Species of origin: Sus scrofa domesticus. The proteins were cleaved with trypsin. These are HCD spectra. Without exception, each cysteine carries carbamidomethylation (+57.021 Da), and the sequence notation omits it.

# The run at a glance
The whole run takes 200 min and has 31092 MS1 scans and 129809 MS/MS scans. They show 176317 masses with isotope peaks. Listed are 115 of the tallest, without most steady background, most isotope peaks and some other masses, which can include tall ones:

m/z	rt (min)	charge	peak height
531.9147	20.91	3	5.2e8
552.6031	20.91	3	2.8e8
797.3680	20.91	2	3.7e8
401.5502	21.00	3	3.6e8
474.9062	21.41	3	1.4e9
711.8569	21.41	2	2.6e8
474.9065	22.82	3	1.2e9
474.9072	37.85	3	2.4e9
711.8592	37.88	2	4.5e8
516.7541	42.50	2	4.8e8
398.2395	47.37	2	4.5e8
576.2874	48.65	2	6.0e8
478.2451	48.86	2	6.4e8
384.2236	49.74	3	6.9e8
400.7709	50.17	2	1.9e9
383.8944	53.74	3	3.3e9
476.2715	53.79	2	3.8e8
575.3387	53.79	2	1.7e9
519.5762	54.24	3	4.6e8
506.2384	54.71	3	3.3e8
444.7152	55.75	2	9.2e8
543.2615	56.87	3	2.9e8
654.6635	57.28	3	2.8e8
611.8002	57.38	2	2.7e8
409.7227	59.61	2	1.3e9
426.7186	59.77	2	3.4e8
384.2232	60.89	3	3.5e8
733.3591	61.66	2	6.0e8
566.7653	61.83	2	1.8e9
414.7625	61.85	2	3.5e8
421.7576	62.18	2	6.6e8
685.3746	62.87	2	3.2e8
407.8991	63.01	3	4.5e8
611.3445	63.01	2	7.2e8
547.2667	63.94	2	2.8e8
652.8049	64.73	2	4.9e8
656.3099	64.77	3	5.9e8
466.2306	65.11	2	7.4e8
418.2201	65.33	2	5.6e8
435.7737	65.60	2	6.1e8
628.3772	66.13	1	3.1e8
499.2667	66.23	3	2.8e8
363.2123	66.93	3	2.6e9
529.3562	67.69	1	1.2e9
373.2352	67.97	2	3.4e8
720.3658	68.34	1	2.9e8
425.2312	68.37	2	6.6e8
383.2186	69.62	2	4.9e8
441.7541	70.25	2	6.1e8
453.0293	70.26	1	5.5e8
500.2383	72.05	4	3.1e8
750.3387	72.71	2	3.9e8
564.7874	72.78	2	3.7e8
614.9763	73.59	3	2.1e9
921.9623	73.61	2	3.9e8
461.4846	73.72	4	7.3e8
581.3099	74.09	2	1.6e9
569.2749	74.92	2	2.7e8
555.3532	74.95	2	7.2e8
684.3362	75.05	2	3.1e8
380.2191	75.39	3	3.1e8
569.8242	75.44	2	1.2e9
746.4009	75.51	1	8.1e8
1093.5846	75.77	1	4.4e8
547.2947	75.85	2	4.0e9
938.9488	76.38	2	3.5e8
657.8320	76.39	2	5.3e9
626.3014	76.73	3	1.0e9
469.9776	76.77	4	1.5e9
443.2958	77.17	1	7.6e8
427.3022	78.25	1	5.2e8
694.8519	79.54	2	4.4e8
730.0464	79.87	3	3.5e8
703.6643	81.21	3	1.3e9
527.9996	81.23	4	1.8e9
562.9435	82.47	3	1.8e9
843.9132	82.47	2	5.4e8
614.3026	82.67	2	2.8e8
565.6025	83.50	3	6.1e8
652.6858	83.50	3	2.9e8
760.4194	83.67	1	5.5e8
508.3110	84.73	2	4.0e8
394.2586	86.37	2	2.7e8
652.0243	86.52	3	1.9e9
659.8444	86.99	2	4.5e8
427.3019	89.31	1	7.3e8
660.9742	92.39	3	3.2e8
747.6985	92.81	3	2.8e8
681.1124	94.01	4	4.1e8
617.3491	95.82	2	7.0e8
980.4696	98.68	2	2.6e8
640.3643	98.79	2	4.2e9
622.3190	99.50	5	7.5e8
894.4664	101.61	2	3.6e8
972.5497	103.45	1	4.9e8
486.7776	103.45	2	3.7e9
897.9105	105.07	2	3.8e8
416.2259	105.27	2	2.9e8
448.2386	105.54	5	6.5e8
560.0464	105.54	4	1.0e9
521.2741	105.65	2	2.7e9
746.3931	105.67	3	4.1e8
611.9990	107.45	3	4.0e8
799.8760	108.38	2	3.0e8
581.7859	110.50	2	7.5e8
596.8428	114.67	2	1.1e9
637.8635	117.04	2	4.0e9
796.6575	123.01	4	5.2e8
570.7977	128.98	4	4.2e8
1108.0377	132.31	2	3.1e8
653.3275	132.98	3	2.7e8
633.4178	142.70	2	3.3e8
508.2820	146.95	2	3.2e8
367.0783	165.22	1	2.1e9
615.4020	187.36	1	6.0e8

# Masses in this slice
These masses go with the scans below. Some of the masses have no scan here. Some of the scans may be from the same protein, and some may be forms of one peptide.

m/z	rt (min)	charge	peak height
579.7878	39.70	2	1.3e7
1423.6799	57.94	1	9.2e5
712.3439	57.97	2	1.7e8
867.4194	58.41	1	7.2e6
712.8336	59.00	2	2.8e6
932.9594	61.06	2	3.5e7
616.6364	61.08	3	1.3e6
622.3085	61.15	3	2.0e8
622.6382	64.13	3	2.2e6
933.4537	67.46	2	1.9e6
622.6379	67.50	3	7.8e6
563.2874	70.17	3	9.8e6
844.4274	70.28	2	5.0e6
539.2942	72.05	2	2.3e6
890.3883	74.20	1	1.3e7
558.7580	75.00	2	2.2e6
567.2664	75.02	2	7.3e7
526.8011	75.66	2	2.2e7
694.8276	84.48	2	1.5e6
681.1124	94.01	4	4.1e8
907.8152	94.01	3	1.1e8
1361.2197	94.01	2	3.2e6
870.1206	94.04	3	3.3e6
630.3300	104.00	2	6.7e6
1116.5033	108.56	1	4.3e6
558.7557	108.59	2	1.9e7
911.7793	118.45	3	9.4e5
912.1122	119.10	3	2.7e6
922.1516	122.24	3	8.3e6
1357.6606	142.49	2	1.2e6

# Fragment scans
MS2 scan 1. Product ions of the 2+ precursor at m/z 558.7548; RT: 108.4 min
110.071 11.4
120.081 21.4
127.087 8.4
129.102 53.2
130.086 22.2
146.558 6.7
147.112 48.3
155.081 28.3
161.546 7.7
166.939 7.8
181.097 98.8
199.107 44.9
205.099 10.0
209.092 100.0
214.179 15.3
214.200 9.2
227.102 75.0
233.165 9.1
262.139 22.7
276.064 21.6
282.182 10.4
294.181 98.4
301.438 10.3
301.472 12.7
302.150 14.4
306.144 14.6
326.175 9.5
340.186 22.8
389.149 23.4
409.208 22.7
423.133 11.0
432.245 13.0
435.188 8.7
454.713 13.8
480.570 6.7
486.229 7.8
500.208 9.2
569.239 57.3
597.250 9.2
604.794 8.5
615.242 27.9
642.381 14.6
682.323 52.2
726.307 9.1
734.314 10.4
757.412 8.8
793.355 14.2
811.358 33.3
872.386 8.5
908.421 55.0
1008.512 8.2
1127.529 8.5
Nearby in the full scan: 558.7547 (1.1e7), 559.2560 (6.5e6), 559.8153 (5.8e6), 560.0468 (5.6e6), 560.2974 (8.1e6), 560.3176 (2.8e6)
Identified fragments: 147.112 y_1 +K | 294.181 y_2 +F | 409.208 y_3 +D | 569.239 y_4 +C | 682.323 y_5 +L | 811.358 y_6 +E | 908.421 y_7 +P | 454.713 y_7^2+ | 209.092 b_2 +(pyro)-QP | 306.144 b_3 +P | 435.188 b_4 +E | 129.102 y_1-18 | 130.086 y_1-17 | 793.355 y_6-18 | 181.097 a_2 | 199.107 int. PE-28 | 227.102 int. PE | 276.064 int. CD | 340.186 int. PEL | 389.149 int. LCD | 423.133 int. CDF | 615.242 int. PELCD | 120.081 imm F
Top hit: (pyro)-QPPELCDFK (99%)
Source protein: Prophenin and tritrpticin precursor (P51524) (or a close relative)

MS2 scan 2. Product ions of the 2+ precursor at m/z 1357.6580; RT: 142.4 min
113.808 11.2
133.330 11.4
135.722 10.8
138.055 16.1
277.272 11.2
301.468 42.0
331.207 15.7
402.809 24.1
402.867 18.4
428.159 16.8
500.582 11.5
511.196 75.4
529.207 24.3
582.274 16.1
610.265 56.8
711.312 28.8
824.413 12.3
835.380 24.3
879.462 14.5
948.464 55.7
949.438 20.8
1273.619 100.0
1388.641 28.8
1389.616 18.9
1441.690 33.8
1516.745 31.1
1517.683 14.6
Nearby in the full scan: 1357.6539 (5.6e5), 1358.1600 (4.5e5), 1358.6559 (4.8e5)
Identified fragments: 331.207 y_3 +GVR | 835.380 y_7 | 948.464 y_8 +I | 1273.619 y_11 +PLD | 1388.641 y_12 +D | 1516.745 y_13 +K | 879.462 y_15^2+ +QI | 428.159 b_4 | 529.207 b_5 +T | 1441.690 b_13 | 511.196 b_5-18 | 610.265 b_6-18 | 711.312 b_7-18 | 824.413 b_8-18
Top hit: (pyro)-QCVGTVTLDQIKDPLDITCNEGVR (90%)
Source protein: Prophenin and tritrpticin precursor (P51524)

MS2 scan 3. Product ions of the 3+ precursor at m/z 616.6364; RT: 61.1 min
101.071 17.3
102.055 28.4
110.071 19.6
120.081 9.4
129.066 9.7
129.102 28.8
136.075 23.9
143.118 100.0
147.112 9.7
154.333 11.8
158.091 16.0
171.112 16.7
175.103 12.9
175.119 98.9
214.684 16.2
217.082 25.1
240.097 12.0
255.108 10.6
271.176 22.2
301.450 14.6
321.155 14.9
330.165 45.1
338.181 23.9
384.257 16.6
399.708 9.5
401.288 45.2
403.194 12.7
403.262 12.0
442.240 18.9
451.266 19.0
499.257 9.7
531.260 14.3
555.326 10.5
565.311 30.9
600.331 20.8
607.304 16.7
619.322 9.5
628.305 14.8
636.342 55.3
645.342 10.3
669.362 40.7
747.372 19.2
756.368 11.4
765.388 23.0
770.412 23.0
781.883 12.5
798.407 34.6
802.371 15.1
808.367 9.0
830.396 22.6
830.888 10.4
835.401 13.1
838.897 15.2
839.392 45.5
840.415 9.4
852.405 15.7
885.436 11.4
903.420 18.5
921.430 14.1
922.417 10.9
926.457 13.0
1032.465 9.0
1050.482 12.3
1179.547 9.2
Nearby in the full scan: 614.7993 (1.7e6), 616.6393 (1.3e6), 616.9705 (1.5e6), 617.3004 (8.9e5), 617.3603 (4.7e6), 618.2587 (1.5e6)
Identified fragments: none made
Top hit: not identified

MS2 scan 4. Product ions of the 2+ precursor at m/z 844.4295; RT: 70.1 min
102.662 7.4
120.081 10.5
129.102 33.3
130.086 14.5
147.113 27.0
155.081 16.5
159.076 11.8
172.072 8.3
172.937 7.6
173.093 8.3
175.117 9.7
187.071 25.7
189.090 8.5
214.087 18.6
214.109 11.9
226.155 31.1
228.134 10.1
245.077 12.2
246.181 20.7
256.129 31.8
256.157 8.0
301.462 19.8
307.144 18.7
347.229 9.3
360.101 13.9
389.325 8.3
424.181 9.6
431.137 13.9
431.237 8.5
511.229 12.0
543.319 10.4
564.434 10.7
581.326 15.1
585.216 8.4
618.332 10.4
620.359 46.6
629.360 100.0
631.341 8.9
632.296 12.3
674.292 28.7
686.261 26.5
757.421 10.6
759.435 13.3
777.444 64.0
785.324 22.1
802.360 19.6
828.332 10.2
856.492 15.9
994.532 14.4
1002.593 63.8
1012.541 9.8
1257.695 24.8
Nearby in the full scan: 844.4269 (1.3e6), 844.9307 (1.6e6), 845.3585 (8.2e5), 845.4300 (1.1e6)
Identified fragments: 147.113 y_1 +K | 246.181 y_2 +V | 347.229 y_3 +T | 581.326 y_5 +SF | 777.444 y_7 +PV | 1002.593 y_9 +PK | 629.360 y_12^2+ +PGT | 187.071 b_2 +AD | 431.137 b_4 +ED | 585.216 b_6 +PG | 686.261 b_7 +T | 129.102 y_1-18 | 130.086 y_1-17 | 759.435 y_7-18 | 543.319 y_10-18^2+ | 620.359 y_12-18^2+ | 159.076 a_2 | 155.081 int. PG | 226.155 int. PK | 245.077 int. DE | 256.129 int. PGT | 360.101 int. DED | 631.341 int. PVSFTV | 120.081 imm F
Top hit: ADEDPGTPKPVSFTVK (99%)
Source protein: Prophenin and tritrpticin precursor (P51524) (or a close relative)

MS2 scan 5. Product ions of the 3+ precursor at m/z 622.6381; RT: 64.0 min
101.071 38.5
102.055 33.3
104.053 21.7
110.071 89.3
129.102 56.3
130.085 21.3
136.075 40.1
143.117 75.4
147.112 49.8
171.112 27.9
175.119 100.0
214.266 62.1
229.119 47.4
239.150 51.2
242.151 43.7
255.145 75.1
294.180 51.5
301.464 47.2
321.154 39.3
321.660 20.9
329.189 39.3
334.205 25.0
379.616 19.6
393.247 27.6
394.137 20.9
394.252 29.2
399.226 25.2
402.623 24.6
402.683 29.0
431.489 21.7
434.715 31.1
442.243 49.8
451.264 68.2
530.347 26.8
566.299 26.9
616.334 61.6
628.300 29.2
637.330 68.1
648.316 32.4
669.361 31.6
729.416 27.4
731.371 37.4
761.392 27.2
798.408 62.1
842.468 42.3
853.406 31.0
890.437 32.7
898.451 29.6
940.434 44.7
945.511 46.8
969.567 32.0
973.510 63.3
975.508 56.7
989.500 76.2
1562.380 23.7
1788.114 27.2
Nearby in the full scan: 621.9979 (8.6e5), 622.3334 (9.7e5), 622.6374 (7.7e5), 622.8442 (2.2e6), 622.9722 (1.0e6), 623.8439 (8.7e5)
Identified fragments: 175.119 y_1 +R | 451.264 y_3 +LY | 566.299 y_4 +N(deam) | 637.330 y_5 +A | 853.406 y_7 +SE | 940.434 y_8 +S | 171.112 b_2 +AV | 442.243 b_4 +DR | 669.361 b_6 +LN | 798.408 b_7 +E | 321.154 y_2-17 | 143.117 a_2 | 101.071 imm Q | 102.055 imm E | 136.075 imm Y
Top hit: AVDRLNEQSSEAN(deam)LYR (99%)
Source protein: Prophenin and tritrpticin precursor (P51524) (or a close relative)

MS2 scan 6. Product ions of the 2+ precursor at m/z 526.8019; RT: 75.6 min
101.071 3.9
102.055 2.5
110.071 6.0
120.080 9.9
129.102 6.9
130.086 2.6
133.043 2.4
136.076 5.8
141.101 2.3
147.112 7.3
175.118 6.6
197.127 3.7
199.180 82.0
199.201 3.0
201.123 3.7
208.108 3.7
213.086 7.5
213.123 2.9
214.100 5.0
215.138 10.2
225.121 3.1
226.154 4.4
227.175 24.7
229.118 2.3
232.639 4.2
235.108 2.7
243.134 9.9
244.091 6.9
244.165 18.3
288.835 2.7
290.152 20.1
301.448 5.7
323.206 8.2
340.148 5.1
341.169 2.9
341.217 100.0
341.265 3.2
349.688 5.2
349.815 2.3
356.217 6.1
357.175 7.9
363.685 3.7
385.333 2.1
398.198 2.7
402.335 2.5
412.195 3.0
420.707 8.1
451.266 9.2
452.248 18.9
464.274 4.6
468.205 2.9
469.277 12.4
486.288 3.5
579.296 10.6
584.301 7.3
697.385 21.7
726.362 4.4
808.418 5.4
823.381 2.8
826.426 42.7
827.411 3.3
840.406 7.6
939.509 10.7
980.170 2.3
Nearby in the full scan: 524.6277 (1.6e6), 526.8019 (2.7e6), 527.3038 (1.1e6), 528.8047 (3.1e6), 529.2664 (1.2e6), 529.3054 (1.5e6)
Identified fragments: 147.112 y_1 +K | 244.165 y_2 +P | 341.217 y_3 +P | 469.277 y_4 +Q | 584.301 y_5 +D | 697.385 y_6 +L | 826.426 y_7 +E | 939.509 y_8 +L | 227.175 b_2 +LL | 356.217 b_3 +E | 129.102 y_1-18 | 130.086 y_1-17 | 226.154 y_2-18 | 323.206 y_3-18 | 451.266 y_4-18 | 452.248 y_4-17 | 808.418 y_7-18 | 199.180 a_2 | 201.123 int. LD-28 | 215.138 int. LE-28 | 225.121 int. LE-18 | 229.118 int. LD | 243.134 int. LE | 244.091 int. DQ | 357.175 int. LDQ | 101.071 imm Q | 102.055 imm E
Top hit: LLELDQPPK (99%)
Source protein: Prophenin and tritrpticin precursor (P51524) (or a close relative)

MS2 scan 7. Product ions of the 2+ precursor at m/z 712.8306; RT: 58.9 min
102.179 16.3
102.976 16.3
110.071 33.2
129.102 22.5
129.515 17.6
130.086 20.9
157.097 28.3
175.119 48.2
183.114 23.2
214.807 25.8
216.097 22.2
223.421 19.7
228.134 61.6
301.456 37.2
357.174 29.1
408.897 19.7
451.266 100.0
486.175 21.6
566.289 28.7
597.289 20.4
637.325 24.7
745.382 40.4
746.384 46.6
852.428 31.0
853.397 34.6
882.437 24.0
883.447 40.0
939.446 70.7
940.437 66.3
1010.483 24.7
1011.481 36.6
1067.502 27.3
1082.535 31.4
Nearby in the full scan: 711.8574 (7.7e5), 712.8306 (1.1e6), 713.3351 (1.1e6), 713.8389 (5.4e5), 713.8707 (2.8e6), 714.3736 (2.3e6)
Against scan 5, this peptide measures about 441.25 Da lighter. The peaks in common include scan 5's y_1, y_3, y_4, y_5, y_7 and y_8.
Identified fragments: 175.119 y_1 +R | 451.266 y_3 +LY | 566.289 y_4 +N(deam) | 637.325 y_5 +A | 853.397 y_7 +SE | 940.437 y_8 +S | 228.134 b_2 +LN | 357.174 b_3 +E
Top hit: LNEQSSEAN(deam)LYR (99%)
Source protein: Prophenin and tritrpticin precursor (P51524) (or a close relative)

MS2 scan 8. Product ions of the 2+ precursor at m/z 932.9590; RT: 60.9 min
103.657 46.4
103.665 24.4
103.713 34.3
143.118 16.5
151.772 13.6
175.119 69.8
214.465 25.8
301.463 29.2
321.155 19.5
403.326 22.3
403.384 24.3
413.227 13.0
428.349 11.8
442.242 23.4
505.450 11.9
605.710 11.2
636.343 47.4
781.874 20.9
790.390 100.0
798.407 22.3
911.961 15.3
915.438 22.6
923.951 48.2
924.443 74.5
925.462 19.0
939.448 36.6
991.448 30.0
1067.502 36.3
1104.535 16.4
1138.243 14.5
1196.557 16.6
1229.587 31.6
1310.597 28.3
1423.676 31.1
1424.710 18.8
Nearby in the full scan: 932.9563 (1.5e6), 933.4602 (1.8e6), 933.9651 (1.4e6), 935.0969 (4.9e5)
Against scan 5, the neutral mass is about 0.99 Da lighter. The peaks in common include that scan's b_4, b_7 and y_1. Moved by the same mass: scan 5's y_5 to 636.343, y_8 to 939.448.
Identified fragments: 175.119 y_1 +R | 636.343 y_5 | 939.448 y_8 +SSE | 1067.502 y_9 +Q | 1196.557 y_10 +E | 1310.597 y_11 +N | 1423.676 y_12 +L | 790.390 y_13^2+ +R | 442.242 b_4 | 798.407 b_7 +LNE | 1229.587 b_11 | 321.155 y_2-17 | 781.874 y_13-17^2+ | 143.118 a_2 | 923.951 precursor-18^2+ | 924.443 precursor-17^2+
Top hit: AVDRLNEQSSEANLYR (99%)
Source protein: Prophenin and tritrpticin precursor (P51524) (or a close relative)

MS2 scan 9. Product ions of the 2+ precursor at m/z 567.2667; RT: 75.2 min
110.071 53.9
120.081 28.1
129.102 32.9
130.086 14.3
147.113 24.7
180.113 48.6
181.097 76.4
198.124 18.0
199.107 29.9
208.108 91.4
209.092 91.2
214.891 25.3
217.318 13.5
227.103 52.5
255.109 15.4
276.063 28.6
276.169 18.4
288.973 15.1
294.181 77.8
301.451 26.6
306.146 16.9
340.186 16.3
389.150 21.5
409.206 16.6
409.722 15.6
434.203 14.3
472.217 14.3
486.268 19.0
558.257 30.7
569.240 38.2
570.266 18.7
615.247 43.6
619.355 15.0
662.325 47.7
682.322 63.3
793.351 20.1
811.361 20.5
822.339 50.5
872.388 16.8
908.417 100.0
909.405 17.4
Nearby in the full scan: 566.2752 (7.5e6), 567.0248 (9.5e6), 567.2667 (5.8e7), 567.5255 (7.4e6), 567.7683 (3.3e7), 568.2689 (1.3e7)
Compared with scan 1, the neutral mass is about 17.02 Da heavier. Shared peaks include scan 1's y_1, y_2, y_3, y_4, y_5, y_6 and y_7.
Identified fragments: 147.113 y_1 +K | 294.181 y_2 +F | 409.206 y_3 +D | 569.240 y_4 +C | 682.322 y_5 +L | 811.361 y_6 +E | 908.417 y_7 +P | 129.102 y_1-18 | 130.086 y_1-17 | 276.169 y_2-18 | 793.351 y_6-18 | 208.108 b_2-18 | 209.092 b_2-17 | 306.146 b_3-17 | 434.203 b_4-18 | 822.339 b_7-18 | 198.124 a_2 | 558.257 precursor-18^2+ | 199.107 int. PE-28 | 227.103 int. PE | 276.063 int. CD | 340.186 int. PEL | 389.150 int. LCD | 615.247 int. PELCD | 120.081 imm F
Top hit: QPPELCDFK (99%)
Source protein: Prophenin and tritrpticin precursor (P51524) (or a close relative)

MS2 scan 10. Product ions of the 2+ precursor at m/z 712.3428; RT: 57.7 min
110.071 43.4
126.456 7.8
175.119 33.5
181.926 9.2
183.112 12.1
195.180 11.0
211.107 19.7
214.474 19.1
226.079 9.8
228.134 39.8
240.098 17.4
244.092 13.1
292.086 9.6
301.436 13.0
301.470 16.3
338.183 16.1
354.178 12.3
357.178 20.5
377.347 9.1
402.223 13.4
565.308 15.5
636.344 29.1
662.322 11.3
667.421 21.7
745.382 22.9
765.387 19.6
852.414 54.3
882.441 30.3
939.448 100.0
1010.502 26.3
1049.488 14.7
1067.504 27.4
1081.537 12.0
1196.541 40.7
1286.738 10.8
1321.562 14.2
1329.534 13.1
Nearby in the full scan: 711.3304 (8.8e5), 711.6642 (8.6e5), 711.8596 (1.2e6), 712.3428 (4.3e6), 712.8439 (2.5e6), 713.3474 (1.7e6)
Relative to scan 7, the neutral mass is about 0.98 Da lighter. Recurring here: scan 7's b_2, b_3 and y_1. Moved by the same mass: that scan's y_4 to 565.308, y_5 to 636.344, y_7 to 852.414, y_8 to 939.448.
Identified fragments: 175.119 y_1 +R | 338.183 y_2 +Y | 565.308 y_4 +NL | 636.344 y_5 +A | 765.387 y_6 +E | 852.414 y_7 +S | 939.448 y_8 +S | 1067.504 y_9 +Q | 1196.541 y_10 +E | 228.134 b_2 +LN | 357.178 b_3 +E | 1049.488 y_9-18 | 211.107 b_2-17 | 226.079 int. NE-18 | 244.092 int. NE
Top hit: LNEQSSEANLYR (99%)
Source protein: Prophenin and tritrpticin precursor (P51524) (or a close relative)

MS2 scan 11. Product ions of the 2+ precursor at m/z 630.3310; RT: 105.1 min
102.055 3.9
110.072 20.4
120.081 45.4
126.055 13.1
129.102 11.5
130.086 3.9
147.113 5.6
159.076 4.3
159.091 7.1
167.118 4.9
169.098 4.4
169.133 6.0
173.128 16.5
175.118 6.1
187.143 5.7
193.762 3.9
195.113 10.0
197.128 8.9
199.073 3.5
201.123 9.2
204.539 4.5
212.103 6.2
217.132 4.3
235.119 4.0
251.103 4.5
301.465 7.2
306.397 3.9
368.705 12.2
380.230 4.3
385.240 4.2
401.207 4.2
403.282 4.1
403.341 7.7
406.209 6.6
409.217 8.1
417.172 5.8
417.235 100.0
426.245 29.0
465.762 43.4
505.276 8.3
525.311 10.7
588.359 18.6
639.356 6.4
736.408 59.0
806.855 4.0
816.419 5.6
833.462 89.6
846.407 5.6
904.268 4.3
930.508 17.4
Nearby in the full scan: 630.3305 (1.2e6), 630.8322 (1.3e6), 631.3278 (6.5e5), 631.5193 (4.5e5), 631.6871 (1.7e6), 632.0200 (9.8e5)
Identified fragments: 175.118 y_1 +R | 426.245 y_4 +PGP | 525.311 y_5 +V | 639.356 y_6 +N | 736.408 y_7 +P | 368.705 y_7^2+ | 833.462 y_8 +P | 417.235 y_8^2+ | 930.508 y_9 +P | 465.762 y_9^2+ | 409.217 y_4-17 | 167.118 int. PP-28 | 169.133 int. VP-28 | 195.113 int. PP | 197.128 int. VP | 212.103 int. PN | 406.209 int. PPPN | 505.276 int. PPPNV | 120.081 imm F
Top hit: (pyro)-QAFPPPNVPGPR (99%)
Source protein: Prophenin and tritrpticin precursor (P51524)

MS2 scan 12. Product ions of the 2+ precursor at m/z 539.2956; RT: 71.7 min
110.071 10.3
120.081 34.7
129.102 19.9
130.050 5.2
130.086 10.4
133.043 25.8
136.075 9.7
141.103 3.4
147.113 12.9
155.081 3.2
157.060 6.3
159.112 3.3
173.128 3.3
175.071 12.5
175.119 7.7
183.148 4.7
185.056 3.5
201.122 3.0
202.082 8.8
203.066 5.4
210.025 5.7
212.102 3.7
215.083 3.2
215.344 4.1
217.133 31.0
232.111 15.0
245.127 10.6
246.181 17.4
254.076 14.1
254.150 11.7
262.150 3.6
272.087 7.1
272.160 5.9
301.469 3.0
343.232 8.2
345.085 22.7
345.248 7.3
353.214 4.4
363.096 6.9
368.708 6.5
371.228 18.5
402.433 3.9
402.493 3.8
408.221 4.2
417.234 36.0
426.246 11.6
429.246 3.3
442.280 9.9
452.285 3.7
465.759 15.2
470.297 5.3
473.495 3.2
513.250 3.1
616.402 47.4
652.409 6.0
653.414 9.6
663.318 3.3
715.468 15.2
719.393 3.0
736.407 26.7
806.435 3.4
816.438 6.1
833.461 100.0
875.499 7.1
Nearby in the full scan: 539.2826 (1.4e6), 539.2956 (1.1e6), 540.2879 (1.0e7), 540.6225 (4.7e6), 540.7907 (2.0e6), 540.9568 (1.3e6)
Compared with scan 11, this peptide measures about 182.07 Da lighter. Recurring here: that scan's y_1, y_4, y_7, y_7^2+, y_8, y_8^2+ and y_9^2+.
Identified fragments: 175.119 y_1 +R | 426.246 y_4 +PGP | 736.407 y_7 +PNV | 368.708 y_7^2+ | 833.461 y_8 +P | 417.234 y_8^2+ | 465.759 y_9^2+ +P | 245.127 b_2 +FP | 816.438 y_8-17 | 217.133 a_2 | 254.150 int. VPG | 408.221 int. PPNV | 120.081 imm F
Top hit: FPPPNVPGPR (99%)
Source protein: Prophenin and tritrpticin precursor (P51524)
Likely interfering peptide: DSCVGTLVVK/2 at m/z 539.28, with 147.113 y_1 | 203.066 b_2 | 246.181 y_2 | 345.248 y_3 | 363.096 b_3 | 616.402 y_6 | 715.468 y_7 | 875.499 y_8

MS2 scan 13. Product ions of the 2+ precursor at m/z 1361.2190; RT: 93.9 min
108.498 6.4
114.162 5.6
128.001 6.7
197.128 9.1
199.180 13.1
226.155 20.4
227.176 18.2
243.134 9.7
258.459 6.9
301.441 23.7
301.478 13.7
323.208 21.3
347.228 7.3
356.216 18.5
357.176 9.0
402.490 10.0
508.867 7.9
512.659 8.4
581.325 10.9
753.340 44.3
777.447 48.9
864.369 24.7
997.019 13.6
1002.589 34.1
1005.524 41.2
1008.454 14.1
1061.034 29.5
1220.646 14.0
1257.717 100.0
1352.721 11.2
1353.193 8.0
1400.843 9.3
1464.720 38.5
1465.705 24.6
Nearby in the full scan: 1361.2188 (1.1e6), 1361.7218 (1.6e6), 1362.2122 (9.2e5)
Compared with scan 4, this peptide measures about 1033.58 Da heavier. Shared peaks include that scan's y_3, y_5, y_7 and y_9. Moved by the same mass: that scan's b_2 to 1220.646 (b_11 here), b_4 to 1464.720 (b_13 here).
Identified fragments: 347.228 y_3 +TVK | 581.325 y_5 +SF | 777.447 y_7 +PV | 1002.589 y_9 +PK | 1257.717 y_12 +PGT | 1005.524 y_19^2+ | 227.176 b_2 +LL | 356.216 b_3 +E | 1220.646 b_11 | 1464.720 b_13 +ED | 997.019 y_19-17^2+ | 1061.034 y_20-17^2+ | 199.180 a_2 | 197.128 int. PV | 226.155 int. PK | 243.134 int. LE | 323.208 int. PPK | 357.176 int. LDQ
Top hit: LLELDQPPKADEDPGTPKPVSFTVK (90%)
Source protein: Prophenin and tritrpticin precursor (P51524) (or a close relative)

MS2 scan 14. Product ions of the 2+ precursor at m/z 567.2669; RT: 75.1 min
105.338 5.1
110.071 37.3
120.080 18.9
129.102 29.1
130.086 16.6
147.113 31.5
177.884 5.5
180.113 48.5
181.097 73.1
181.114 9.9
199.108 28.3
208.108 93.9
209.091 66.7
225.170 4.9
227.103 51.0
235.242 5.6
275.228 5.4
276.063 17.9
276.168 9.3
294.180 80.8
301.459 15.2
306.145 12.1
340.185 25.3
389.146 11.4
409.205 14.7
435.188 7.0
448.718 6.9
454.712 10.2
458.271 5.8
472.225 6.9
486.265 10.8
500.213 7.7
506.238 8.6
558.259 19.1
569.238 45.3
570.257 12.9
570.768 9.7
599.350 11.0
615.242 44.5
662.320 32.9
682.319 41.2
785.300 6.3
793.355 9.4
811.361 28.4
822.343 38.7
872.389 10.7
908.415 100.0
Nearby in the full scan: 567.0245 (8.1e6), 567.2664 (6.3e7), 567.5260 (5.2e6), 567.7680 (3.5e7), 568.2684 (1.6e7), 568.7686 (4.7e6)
The same precursor as scan 9 and at about the same time. Shared peaks include scan 9's y_1, y_2, y_3, y_4, y_5, y_6 and y_7.
Identified fragments: 147.113 y_1 +K | 294.180 y_2 +F | 409.205 y_3 +D | 569.238 y_4 +C | 682.319 y_5 +L | 811.361 y_6 +E | 908.415 y_7 +P | 454.712 y_7^2+ | 129.102 y_1-18 | 130.086 y_1-17 | 276.168 y_2-18 | 793.355 y_6-18 | 208.108 b_2-18 | 209.091 b_2-17 | 306.145 b_3-17 | 435.188 b_4-17 | 822.343 b_7-18 | 558.259 precursor-18^2+ | 199.108 int. PE-28 | 227.103 int. PE | 276.063 int. CD | 340.185 int. PEL | 389.146 int. LCD | 500.213 int. PELC | 615.242 int. PELCD | 120.080 imm F
Top hit: QPPELCDFK (99%)
Source protein: Prophenin and tritrpticin precursor (P51524) (or a close relative)

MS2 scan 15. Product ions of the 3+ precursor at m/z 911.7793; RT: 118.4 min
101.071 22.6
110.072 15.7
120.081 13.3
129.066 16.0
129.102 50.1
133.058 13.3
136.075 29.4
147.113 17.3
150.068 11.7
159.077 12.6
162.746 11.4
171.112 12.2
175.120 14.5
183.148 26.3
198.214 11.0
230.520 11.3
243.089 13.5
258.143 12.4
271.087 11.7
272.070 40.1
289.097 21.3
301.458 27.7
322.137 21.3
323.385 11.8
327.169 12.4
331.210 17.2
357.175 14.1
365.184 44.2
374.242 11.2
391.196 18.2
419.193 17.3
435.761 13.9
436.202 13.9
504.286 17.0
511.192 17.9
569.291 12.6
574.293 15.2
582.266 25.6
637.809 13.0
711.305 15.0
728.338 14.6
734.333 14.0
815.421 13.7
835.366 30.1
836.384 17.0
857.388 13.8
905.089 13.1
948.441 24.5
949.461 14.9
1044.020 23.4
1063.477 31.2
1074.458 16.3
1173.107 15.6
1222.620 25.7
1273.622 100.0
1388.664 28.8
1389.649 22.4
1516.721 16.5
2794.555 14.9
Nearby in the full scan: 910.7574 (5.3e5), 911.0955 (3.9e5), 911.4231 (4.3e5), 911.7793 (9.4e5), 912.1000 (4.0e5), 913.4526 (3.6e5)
Identified fragments: 175.120 y_1 +R | 331.210 y_3 +GV | 574.293 y_5 +NE | 734.333 y_6 +C | 835.366 y_7 +T | 948.441 y_8 +I | 1063.477 y_9 +D | 1273.622 y_11 +PL | 1388.664 y_12 +D | 1516.721 y_13 +K | 815.421 y_14^2+ +I | 1173.107 y_21^2+ | 1222.620 y_22^2+ +V | 289.097 b_2 +QC | 271.087 b_2-18 | 272.070 b_2-17 | 728.338 b_7-18 | 101.071 a_1
Top hit: QCVGTVTLDQ(deam)IKDPLDITCNEGVR via the M+1 peak (60%); QCVGTVTLDQIKDPLDITCNEGVR via the M+2 peak (25%)
Source protein: Prophenin and tritrpticin precursor (P51524)

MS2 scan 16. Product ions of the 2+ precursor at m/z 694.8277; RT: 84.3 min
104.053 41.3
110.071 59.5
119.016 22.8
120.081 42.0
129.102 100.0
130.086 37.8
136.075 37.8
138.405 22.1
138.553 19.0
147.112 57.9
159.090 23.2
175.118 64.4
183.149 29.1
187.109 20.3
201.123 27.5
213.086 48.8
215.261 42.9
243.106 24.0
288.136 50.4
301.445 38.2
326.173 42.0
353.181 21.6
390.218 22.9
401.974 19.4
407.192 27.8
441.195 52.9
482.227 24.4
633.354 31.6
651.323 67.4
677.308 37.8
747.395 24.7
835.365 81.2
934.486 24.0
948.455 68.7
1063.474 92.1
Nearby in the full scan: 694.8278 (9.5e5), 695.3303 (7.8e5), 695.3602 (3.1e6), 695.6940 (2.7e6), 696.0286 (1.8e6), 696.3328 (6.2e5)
Identified fragments: 175.118 y_1 +R | 835.365 y_7 | 948.455 y_8 +I | 1063.474 y_9 +D | 213.086 b_2 +DP | 326.173 b_3 +L | 441.195 b_4 +D
Top hit: DPLDITCNEGVR (90%)
Source protein: Prophenin and tritrpticin precursor (P51524)

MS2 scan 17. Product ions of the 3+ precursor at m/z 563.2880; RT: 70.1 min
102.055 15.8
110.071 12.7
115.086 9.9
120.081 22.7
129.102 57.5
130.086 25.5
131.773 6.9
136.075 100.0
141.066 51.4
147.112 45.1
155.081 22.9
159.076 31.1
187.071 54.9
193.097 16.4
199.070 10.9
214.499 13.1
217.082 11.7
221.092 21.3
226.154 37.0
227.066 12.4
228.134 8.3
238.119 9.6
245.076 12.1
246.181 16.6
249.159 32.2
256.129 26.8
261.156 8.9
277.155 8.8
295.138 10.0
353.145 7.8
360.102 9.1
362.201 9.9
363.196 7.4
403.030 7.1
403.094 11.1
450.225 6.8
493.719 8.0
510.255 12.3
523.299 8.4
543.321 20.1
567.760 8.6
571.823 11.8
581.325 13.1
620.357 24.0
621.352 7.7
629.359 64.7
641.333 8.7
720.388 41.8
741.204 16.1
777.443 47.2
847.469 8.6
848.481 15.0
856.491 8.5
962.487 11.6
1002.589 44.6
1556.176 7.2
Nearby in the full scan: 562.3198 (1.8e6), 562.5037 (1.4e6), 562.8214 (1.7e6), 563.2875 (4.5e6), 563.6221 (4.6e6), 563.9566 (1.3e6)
Same neutral mass as scan 4, at another charge and at about the same time. The peaks in common include that scan's b_2, y_1, y_2, y_5, y_7, y_9 and y_12^2+.
Identified fragments: 147.112 y_1 +K | 246.181 y_2 +V | 581.325 y_5 +SFT | 777.443 y_7 +PV | 1002.589 y_9 +PK | 629.359 y_12^2+ +PGT | 187.071 b_2 +AD | 129.102 y_1-18 | 130.086 y_1-17 | 543.321 y_10-18^2+ | 571.823 y_11-18^2+ | 620.357 y_12-18^2+ | 159.076 a_2 | 238.119 int. PGT-18 | 256.129 int. PGT | 360.102 int. DED | 102.055 imm E | 120.081 imm F
Top hit: ADEDPGTPKPVSFTVK (90%)
Source protein: Prophenin and tritrpticin precursor (P51524) (or a close relative)

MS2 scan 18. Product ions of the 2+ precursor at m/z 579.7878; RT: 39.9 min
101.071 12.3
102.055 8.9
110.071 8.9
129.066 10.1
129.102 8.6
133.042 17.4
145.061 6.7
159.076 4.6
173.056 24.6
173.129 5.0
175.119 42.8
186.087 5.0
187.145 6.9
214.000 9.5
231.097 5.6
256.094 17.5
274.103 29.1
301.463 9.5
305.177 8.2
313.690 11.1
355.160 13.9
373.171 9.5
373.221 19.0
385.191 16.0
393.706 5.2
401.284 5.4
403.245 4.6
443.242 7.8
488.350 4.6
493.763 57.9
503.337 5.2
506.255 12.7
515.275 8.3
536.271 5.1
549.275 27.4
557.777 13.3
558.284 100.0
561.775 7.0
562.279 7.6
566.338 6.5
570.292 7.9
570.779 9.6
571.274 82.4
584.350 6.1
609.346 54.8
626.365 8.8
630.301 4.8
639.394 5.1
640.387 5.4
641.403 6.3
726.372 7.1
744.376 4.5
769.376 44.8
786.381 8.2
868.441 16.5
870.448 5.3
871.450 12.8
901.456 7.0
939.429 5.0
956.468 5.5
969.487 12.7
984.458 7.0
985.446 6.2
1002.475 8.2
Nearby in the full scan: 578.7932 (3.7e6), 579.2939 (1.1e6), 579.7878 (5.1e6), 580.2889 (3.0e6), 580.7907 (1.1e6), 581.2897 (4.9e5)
Identified fragments: 175.119 y_1 +R | 373.221 y_3 +PT | 313.690 y_5^2+ +PR | 393.706 y_6^2+ +C | 443.242 y_7^2+ +V | 493.763 y_8^2+ +T | 173.056 b_1 +(carb)-E | 274.103 b_2 +T | 373.171 b_3 +V | 984.458 b_8 | 609.346 y_5-17 | 305.177 y_5-17^2+ | 769.376 y_6-17 | 385.191 y_6-17^2+ | 868.441 y_7-17 | 969.487 y_8-17 | 256.094 b_2-18 | 355.160 b_3-18 | 145.061 a_1 | 956.468 a_8 | 570.779 precursor-18^2+ | 571.274 precursor-17^2+ | 102.055 imm E | 133.042 imm C(cam)
Top hit: (carb)-ETVCPRPTR (90%)
Source protein: Prophenin and tritrpticin precursor (P51524) (or a close relative)

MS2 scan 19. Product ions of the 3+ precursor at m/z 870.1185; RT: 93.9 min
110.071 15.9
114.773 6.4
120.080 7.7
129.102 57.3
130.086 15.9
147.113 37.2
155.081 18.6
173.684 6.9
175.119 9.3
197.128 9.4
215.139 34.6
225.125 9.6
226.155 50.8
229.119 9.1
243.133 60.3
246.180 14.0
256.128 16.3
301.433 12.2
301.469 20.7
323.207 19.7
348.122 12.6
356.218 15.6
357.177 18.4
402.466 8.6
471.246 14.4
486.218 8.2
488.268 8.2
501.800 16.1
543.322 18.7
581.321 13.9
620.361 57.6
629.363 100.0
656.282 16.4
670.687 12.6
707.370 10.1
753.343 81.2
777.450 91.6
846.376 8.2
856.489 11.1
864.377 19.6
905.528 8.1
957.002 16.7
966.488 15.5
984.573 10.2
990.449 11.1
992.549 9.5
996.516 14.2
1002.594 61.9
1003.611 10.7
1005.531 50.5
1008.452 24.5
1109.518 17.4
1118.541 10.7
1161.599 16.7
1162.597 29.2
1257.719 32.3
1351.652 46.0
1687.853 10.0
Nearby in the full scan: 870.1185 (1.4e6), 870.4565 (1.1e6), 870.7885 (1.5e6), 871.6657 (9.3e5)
Relative to scan 13, the neutral mass is about 113.09 Da lighter. The peaks in common include that scan's y_5, y_7, y_9, y_12 and y_19^2+. Moved by the same mass: scan 13's b_3 to 243.133 (b_2 here), b_13 to 1351.652 (b_12 here).
Identified fragments: 147.113 y_1 +K | 246.180 y_2 +V | 581.321 y_5 +SFT | 777.450 y_7 +PV | 1002.594 y_9 +PK | 501.800 y_9^2+ | 1257.719 y_12 +PGT | 629.363 y_12^2+ | 1687.853 y_16 | 957.002 y_18^2+ +PK | 1005.531 y_19^2+ +P | 243.133 b_2 +LE | 356.218 b_3 +L | 471.246 b_4 +D | 992.549 b_9 | 1351.652 b_12 +DED | 129.102 y_1-18 | 130.086 y_1-17 | 543.322 y_10-18^2+ | 620.361 y_12-18^2+ | 996.516 y_19-18^2+ | 225.125 b_2-18 | 215.139 a_2 | 155.081 int. PG | 197.128 int. PV | 226.155 int. PK | 229.119 int. LD | 256.128 int. PGT | 323.207 int. PPK | 357.177 int. LDQ | 486.218 int. ELDQ | 120.080 imm F
Top hit: LELDQPPKADEDPGTPKPVSFTVK (99%)
Source protein: Prophenin and tritrpticin precursor (P51524) (or a close relative)

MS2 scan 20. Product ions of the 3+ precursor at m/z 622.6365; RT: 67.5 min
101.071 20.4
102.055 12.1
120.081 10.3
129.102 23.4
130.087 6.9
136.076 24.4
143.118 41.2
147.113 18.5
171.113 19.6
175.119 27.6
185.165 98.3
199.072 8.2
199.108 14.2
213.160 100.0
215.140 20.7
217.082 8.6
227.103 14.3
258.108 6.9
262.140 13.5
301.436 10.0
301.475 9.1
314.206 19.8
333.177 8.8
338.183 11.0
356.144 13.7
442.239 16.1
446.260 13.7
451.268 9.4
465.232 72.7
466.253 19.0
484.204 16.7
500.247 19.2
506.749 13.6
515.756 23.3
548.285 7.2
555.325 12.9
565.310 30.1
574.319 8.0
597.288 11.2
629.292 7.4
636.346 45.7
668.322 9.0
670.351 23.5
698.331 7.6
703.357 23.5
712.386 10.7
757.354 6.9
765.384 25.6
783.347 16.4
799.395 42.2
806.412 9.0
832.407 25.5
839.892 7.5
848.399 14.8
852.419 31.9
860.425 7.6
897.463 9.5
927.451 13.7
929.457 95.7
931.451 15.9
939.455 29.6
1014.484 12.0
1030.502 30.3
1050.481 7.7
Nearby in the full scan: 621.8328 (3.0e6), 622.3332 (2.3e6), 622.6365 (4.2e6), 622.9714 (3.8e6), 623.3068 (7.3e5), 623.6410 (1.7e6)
The same precursor as scan 5, but 3 min later. A modification may sit on another residue here, which would move the fragments between the two sites. Shared peaks include scan 5's b_2, b_4, y_1 and y_3.
Identified fragments: 175.119 y_1 +R | 338.183 y_2 +Y | 451.268 y_3 +L | 565.310 y_4 +N | 636.346 y_5 +A | 765.384 y_6 +E | 852.419 y_7 +S | 939.455 y_8 +S | 848.399 y_14^2+ | 171.113 b_2 +AV | 442.239 b_4 +DR | 555.325 b_5 +L | 670.351 b_6 +N(deam) | 799.395 b_7 +E | 927.451 b_8 +Q | 1014.484 b_9 +S | 548.285 y_4-17 | 1050.481 y_9-17 | 839.892 y_14-17^2+ | 143.118 a_2 | 500.247 int. DRLN(deam) | 101.071 imm Q | 102.055 imm E | 136.076 imm Y
Top hit: AVDRLN(deam)EQSSEANLYR (99%)
Source protein: Prophenin and tritrpticin precursor (P51524) (or a close relative)

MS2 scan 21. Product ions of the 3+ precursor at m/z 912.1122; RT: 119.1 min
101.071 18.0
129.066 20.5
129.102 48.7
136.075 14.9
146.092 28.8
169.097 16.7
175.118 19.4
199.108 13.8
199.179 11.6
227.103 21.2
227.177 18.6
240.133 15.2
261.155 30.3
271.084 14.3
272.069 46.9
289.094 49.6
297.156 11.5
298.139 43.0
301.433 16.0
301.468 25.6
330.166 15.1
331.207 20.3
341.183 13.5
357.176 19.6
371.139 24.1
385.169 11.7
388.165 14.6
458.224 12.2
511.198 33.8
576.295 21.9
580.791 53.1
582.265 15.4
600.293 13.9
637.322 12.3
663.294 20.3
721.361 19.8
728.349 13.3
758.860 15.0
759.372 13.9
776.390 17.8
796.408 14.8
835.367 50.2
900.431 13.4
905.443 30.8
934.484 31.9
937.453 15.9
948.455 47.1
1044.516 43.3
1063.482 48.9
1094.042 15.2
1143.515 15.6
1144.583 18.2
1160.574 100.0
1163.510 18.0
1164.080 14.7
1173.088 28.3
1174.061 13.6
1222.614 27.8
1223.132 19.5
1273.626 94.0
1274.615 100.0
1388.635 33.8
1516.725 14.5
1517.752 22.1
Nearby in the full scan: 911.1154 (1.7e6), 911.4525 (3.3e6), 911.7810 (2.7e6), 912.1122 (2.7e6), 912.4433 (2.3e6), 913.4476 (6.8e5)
Identified fragments: 175.118 y_1 +R | 331.207 y_3 +GV | 835.367 y_7 | 948.455 y_8 +I | 1063.482 y_9 +D | 1273.626 y_11 +PL | 637.322 y_11^2+ | 1388.635 y_12 +D | 1516.725 y_13 +K | 758.860 y_13^2+ | 937.453 y_16^2+ +DQ(deam)I | 1044.516 y_18^2+ +TL | 1094.042 y_19^2+ +V | 1144.583 y_20^2+ +T | 1173.088 y_21^2+ +G | 1222.614 y_22^2+ +V | 289.094 b_2 +QC | 388.165 b_3 +V | 1164.080 y_21-18^2+ | 271.084 b_2-18 | 272.069 b_2-17 | 371.139 b_3-17 | 728.349 b_7-18 | 721.361 b_13-18^2+ | 101.071 a_1 | 905.443 precursor-18^3+ | 330.166 int. TLD | 341.183 int. KDP
Top hit: QCVGTVTLDQ(deam)IKDPLDITCNEGVR via the M+2 peak (90%)
Source protein: Prophenin and tritrpticin precursor (P51524)

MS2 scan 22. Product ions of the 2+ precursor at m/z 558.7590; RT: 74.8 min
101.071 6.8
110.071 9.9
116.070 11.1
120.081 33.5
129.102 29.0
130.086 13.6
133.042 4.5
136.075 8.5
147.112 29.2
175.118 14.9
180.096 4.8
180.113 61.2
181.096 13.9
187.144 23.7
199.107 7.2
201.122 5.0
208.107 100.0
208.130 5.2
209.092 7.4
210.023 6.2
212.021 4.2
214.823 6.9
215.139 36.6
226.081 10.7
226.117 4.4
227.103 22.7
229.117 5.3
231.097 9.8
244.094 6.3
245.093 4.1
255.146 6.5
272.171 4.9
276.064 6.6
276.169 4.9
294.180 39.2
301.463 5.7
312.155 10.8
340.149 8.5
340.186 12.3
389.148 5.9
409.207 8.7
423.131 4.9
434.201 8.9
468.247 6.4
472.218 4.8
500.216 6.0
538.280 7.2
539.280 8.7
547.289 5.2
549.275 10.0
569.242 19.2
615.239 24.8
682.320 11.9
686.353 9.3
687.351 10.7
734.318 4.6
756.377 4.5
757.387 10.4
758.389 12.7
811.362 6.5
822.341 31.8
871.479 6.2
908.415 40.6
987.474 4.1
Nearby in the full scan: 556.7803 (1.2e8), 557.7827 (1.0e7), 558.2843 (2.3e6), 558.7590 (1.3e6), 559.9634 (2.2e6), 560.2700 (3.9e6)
The same precursor as scan 1, but 34 min earlier. The peaks in common include that scan's b_2, y_1, y_2, y_3, y_4, y_5, y_6 and y_7.
Identified fragments: 147.112 y_1 +K | 294.180 y_2 +F | 409.207 y_3 +D | 569.242 y_4 +C | 682.320 y_5 +L | 811.362 y_6 +E | 908.415 y_7 +P | 209.092 b_2 +(pyro)-QP | 129.102 y_1-18 | 130.086 y_1-17 | 276.169 y_2-18 | 181.096 a_2 | 340.186 int. PEL | 389.148 int. LCD | 423.131 int. CDF | 500.216 int. PELC | 615.239 int. PELCD | 101.071 imm Q | 120.081 imm F | 133.042 imm C(cam)
Top hit: (pyro)-QPPELCDFK (90%)
Source protein: Prophenin and tritrpticin precursor (P51524) (or a close relative)

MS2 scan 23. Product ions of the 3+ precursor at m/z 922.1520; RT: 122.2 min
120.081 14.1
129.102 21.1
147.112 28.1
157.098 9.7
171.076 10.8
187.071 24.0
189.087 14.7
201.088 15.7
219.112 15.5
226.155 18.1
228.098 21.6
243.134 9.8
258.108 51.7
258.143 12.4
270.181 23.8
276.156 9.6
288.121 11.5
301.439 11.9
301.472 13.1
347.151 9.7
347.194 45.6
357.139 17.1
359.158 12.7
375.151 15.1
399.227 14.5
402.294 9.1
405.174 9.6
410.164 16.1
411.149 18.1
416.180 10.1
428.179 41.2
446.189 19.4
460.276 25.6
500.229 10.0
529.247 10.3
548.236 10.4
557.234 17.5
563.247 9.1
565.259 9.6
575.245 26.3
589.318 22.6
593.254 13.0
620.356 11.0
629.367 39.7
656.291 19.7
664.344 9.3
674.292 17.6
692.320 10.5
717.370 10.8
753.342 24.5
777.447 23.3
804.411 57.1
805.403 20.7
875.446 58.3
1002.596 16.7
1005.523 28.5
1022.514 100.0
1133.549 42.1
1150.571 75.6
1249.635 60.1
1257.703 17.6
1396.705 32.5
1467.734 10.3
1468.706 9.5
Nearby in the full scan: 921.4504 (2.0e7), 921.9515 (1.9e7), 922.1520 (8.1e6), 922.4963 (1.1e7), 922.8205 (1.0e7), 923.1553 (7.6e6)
Identified fragments: 147.112 y_1 +K | 777.447 y_7 | 1002.596 y_9 +PK | 1257.703 y_12 +PGT | 629.367 y_12^2+ | 1005.523 y_19^2+ | 157.098 b_1 +(carb)-L | 270.181 b_2 +L | 399.227 b_3 +E | 620.356 y_12-18^2+ | 129.102 a_1 | 120.081 imm F
Top hit: (carb)-LLELDQPPKADEDPGTPKPVSFTVK (30%)
Source protein: Prophenin and tritrpticin precursor (P51524) (or a close relative), if the peptide is right

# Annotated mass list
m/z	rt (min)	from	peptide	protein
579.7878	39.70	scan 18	(carb)-ETVCPRPTR	Prophenin and tritrpticin precursor (P51524) (or a close relative)
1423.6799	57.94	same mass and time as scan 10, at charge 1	LNEQSSEANLYR	Prophenin and tritrpticin precursor (P51524) (or a close relative)
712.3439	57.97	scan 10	LNEQSSEANLYR	Prophenin and tritrpticin precursor (P51524) (or a close relative)
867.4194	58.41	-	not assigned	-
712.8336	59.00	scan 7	LNEQSSEAN(deam)LYR	Prophenin and tritrpticin precursor (P51524) (or a close relative)
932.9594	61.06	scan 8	AVDRLNEQSSEANLYR	Prophenin and tritrpticin precursor (P51524) (or a close relative)
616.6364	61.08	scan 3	not assigned	-
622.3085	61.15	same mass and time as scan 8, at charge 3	AVDRLNEQSSEANLYR	Prophenin and tritrpticin precursor (P51524) (or a close relative)
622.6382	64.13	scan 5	AVDRLNEQSSEAN(deam)LYR	Prophenin and tritrpticin precursor (P51524) (or a close relative)
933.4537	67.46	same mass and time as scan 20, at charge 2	AVDRLN(deam)EQSSEANLYR	Prophenin and tritrpticin precursor (P51524) (or a close relative)
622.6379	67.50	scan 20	AVDRLN(deam)EQSSEANLYR	Prophenin and tritrpticin precursor (P51524) (or a close relative)
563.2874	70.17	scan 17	ADEDPGTPKPVSFTVK	Prophenin and tritrpticin precursor (P51524) (or a close relative)
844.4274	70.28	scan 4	ADEDPGTPKPVSFTVK	Prophenin and tritrpticin precursor (P51524) (or a close relative)
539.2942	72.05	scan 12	FPPPNVPGPR	Prophenin and tritrpticin precursor (P51524)
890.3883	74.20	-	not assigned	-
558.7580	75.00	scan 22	(pyro)-QPPELCDFK	Prophenin and tritrpticin precursor (P51524) (or a close relative)
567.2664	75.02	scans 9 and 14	QPPELCDFK	Prophenin and tritrpticin precursor (P51524) (or a close relative)
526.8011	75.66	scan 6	LLELDQPPK	Prophenin and tritrpticin precursor (P51524) (or a close relative)
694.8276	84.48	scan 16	DPLDITCNEGVR	Prophenin and tritrpticin precursor (P51524)
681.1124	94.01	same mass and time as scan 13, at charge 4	LLELDQPPKADEDPGTPKPVSFTVK	Prophenin and tritrpticin precursor (P51524) (or a close relative)
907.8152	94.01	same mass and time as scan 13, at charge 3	LLELDQPPKADEDPGTPKPVSFTVK	Prophenin and tritrpticin precursor (P51524) (or a close relative)
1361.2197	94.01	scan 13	LLELDQPPKADEDPGTPKPVSFTVK	Prophenin and tritrpticin precursor (P51524) (or a close relative)
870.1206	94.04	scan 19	LELDQPPKADEDPGTPKPVSFTVK	Prophenin and tritrpticin precursor (P51524) (or a close relative)
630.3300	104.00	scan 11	(pyro)-QAFPPPNVPGPR	Prophenin and tritrpticin precursor (P51524)
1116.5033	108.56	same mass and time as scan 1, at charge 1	(pyro)-QPPELCDFK	Prophenin and tritrpticin precursor (P51524) (or a close relative)
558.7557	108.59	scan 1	(pyro)-QPPELCDFK	Prophenin and tritrpticin precursor (P51524) (or a close relative)
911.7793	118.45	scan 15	QCVGTVTLDQ(deam)IKDPLDITCNEGVR via the M+1 peak (uncertain)	Prophenin and tritrpticin precursor (P51524)
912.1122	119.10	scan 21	QCVGTVTLDQ(deam)IKDPLDITCNEGVR via the M+2 peak	Prophenin and tritrpticin precursor (P51524)
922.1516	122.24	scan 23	(carb)-LLELDQPPKADEDPGTPKPVSFTVK (only a guess)	Prophenin and tritrpticin precursor (P51524) (or a close relative), if the peptide is right
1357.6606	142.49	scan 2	(pyro)-QCVGTVTLDQIKDPLDITCNEGVR	Prophenin and tritrpticin precursor (P51524)

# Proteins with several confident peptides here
- Scans 1, 2, 4, 5, 6, 7, 8, 9, 10, 11, 12, 13, 14, 15, 16, 17, 18, 19, 20, 21 and 22: 12 peptides of Prophenin and tritrpticin precursor (P51524). These scans cover residues 25-83, 90-113 and 130-141 of its 212 residues. 8 of the peptides could also come from a close relative. Scan 23 may belong here too.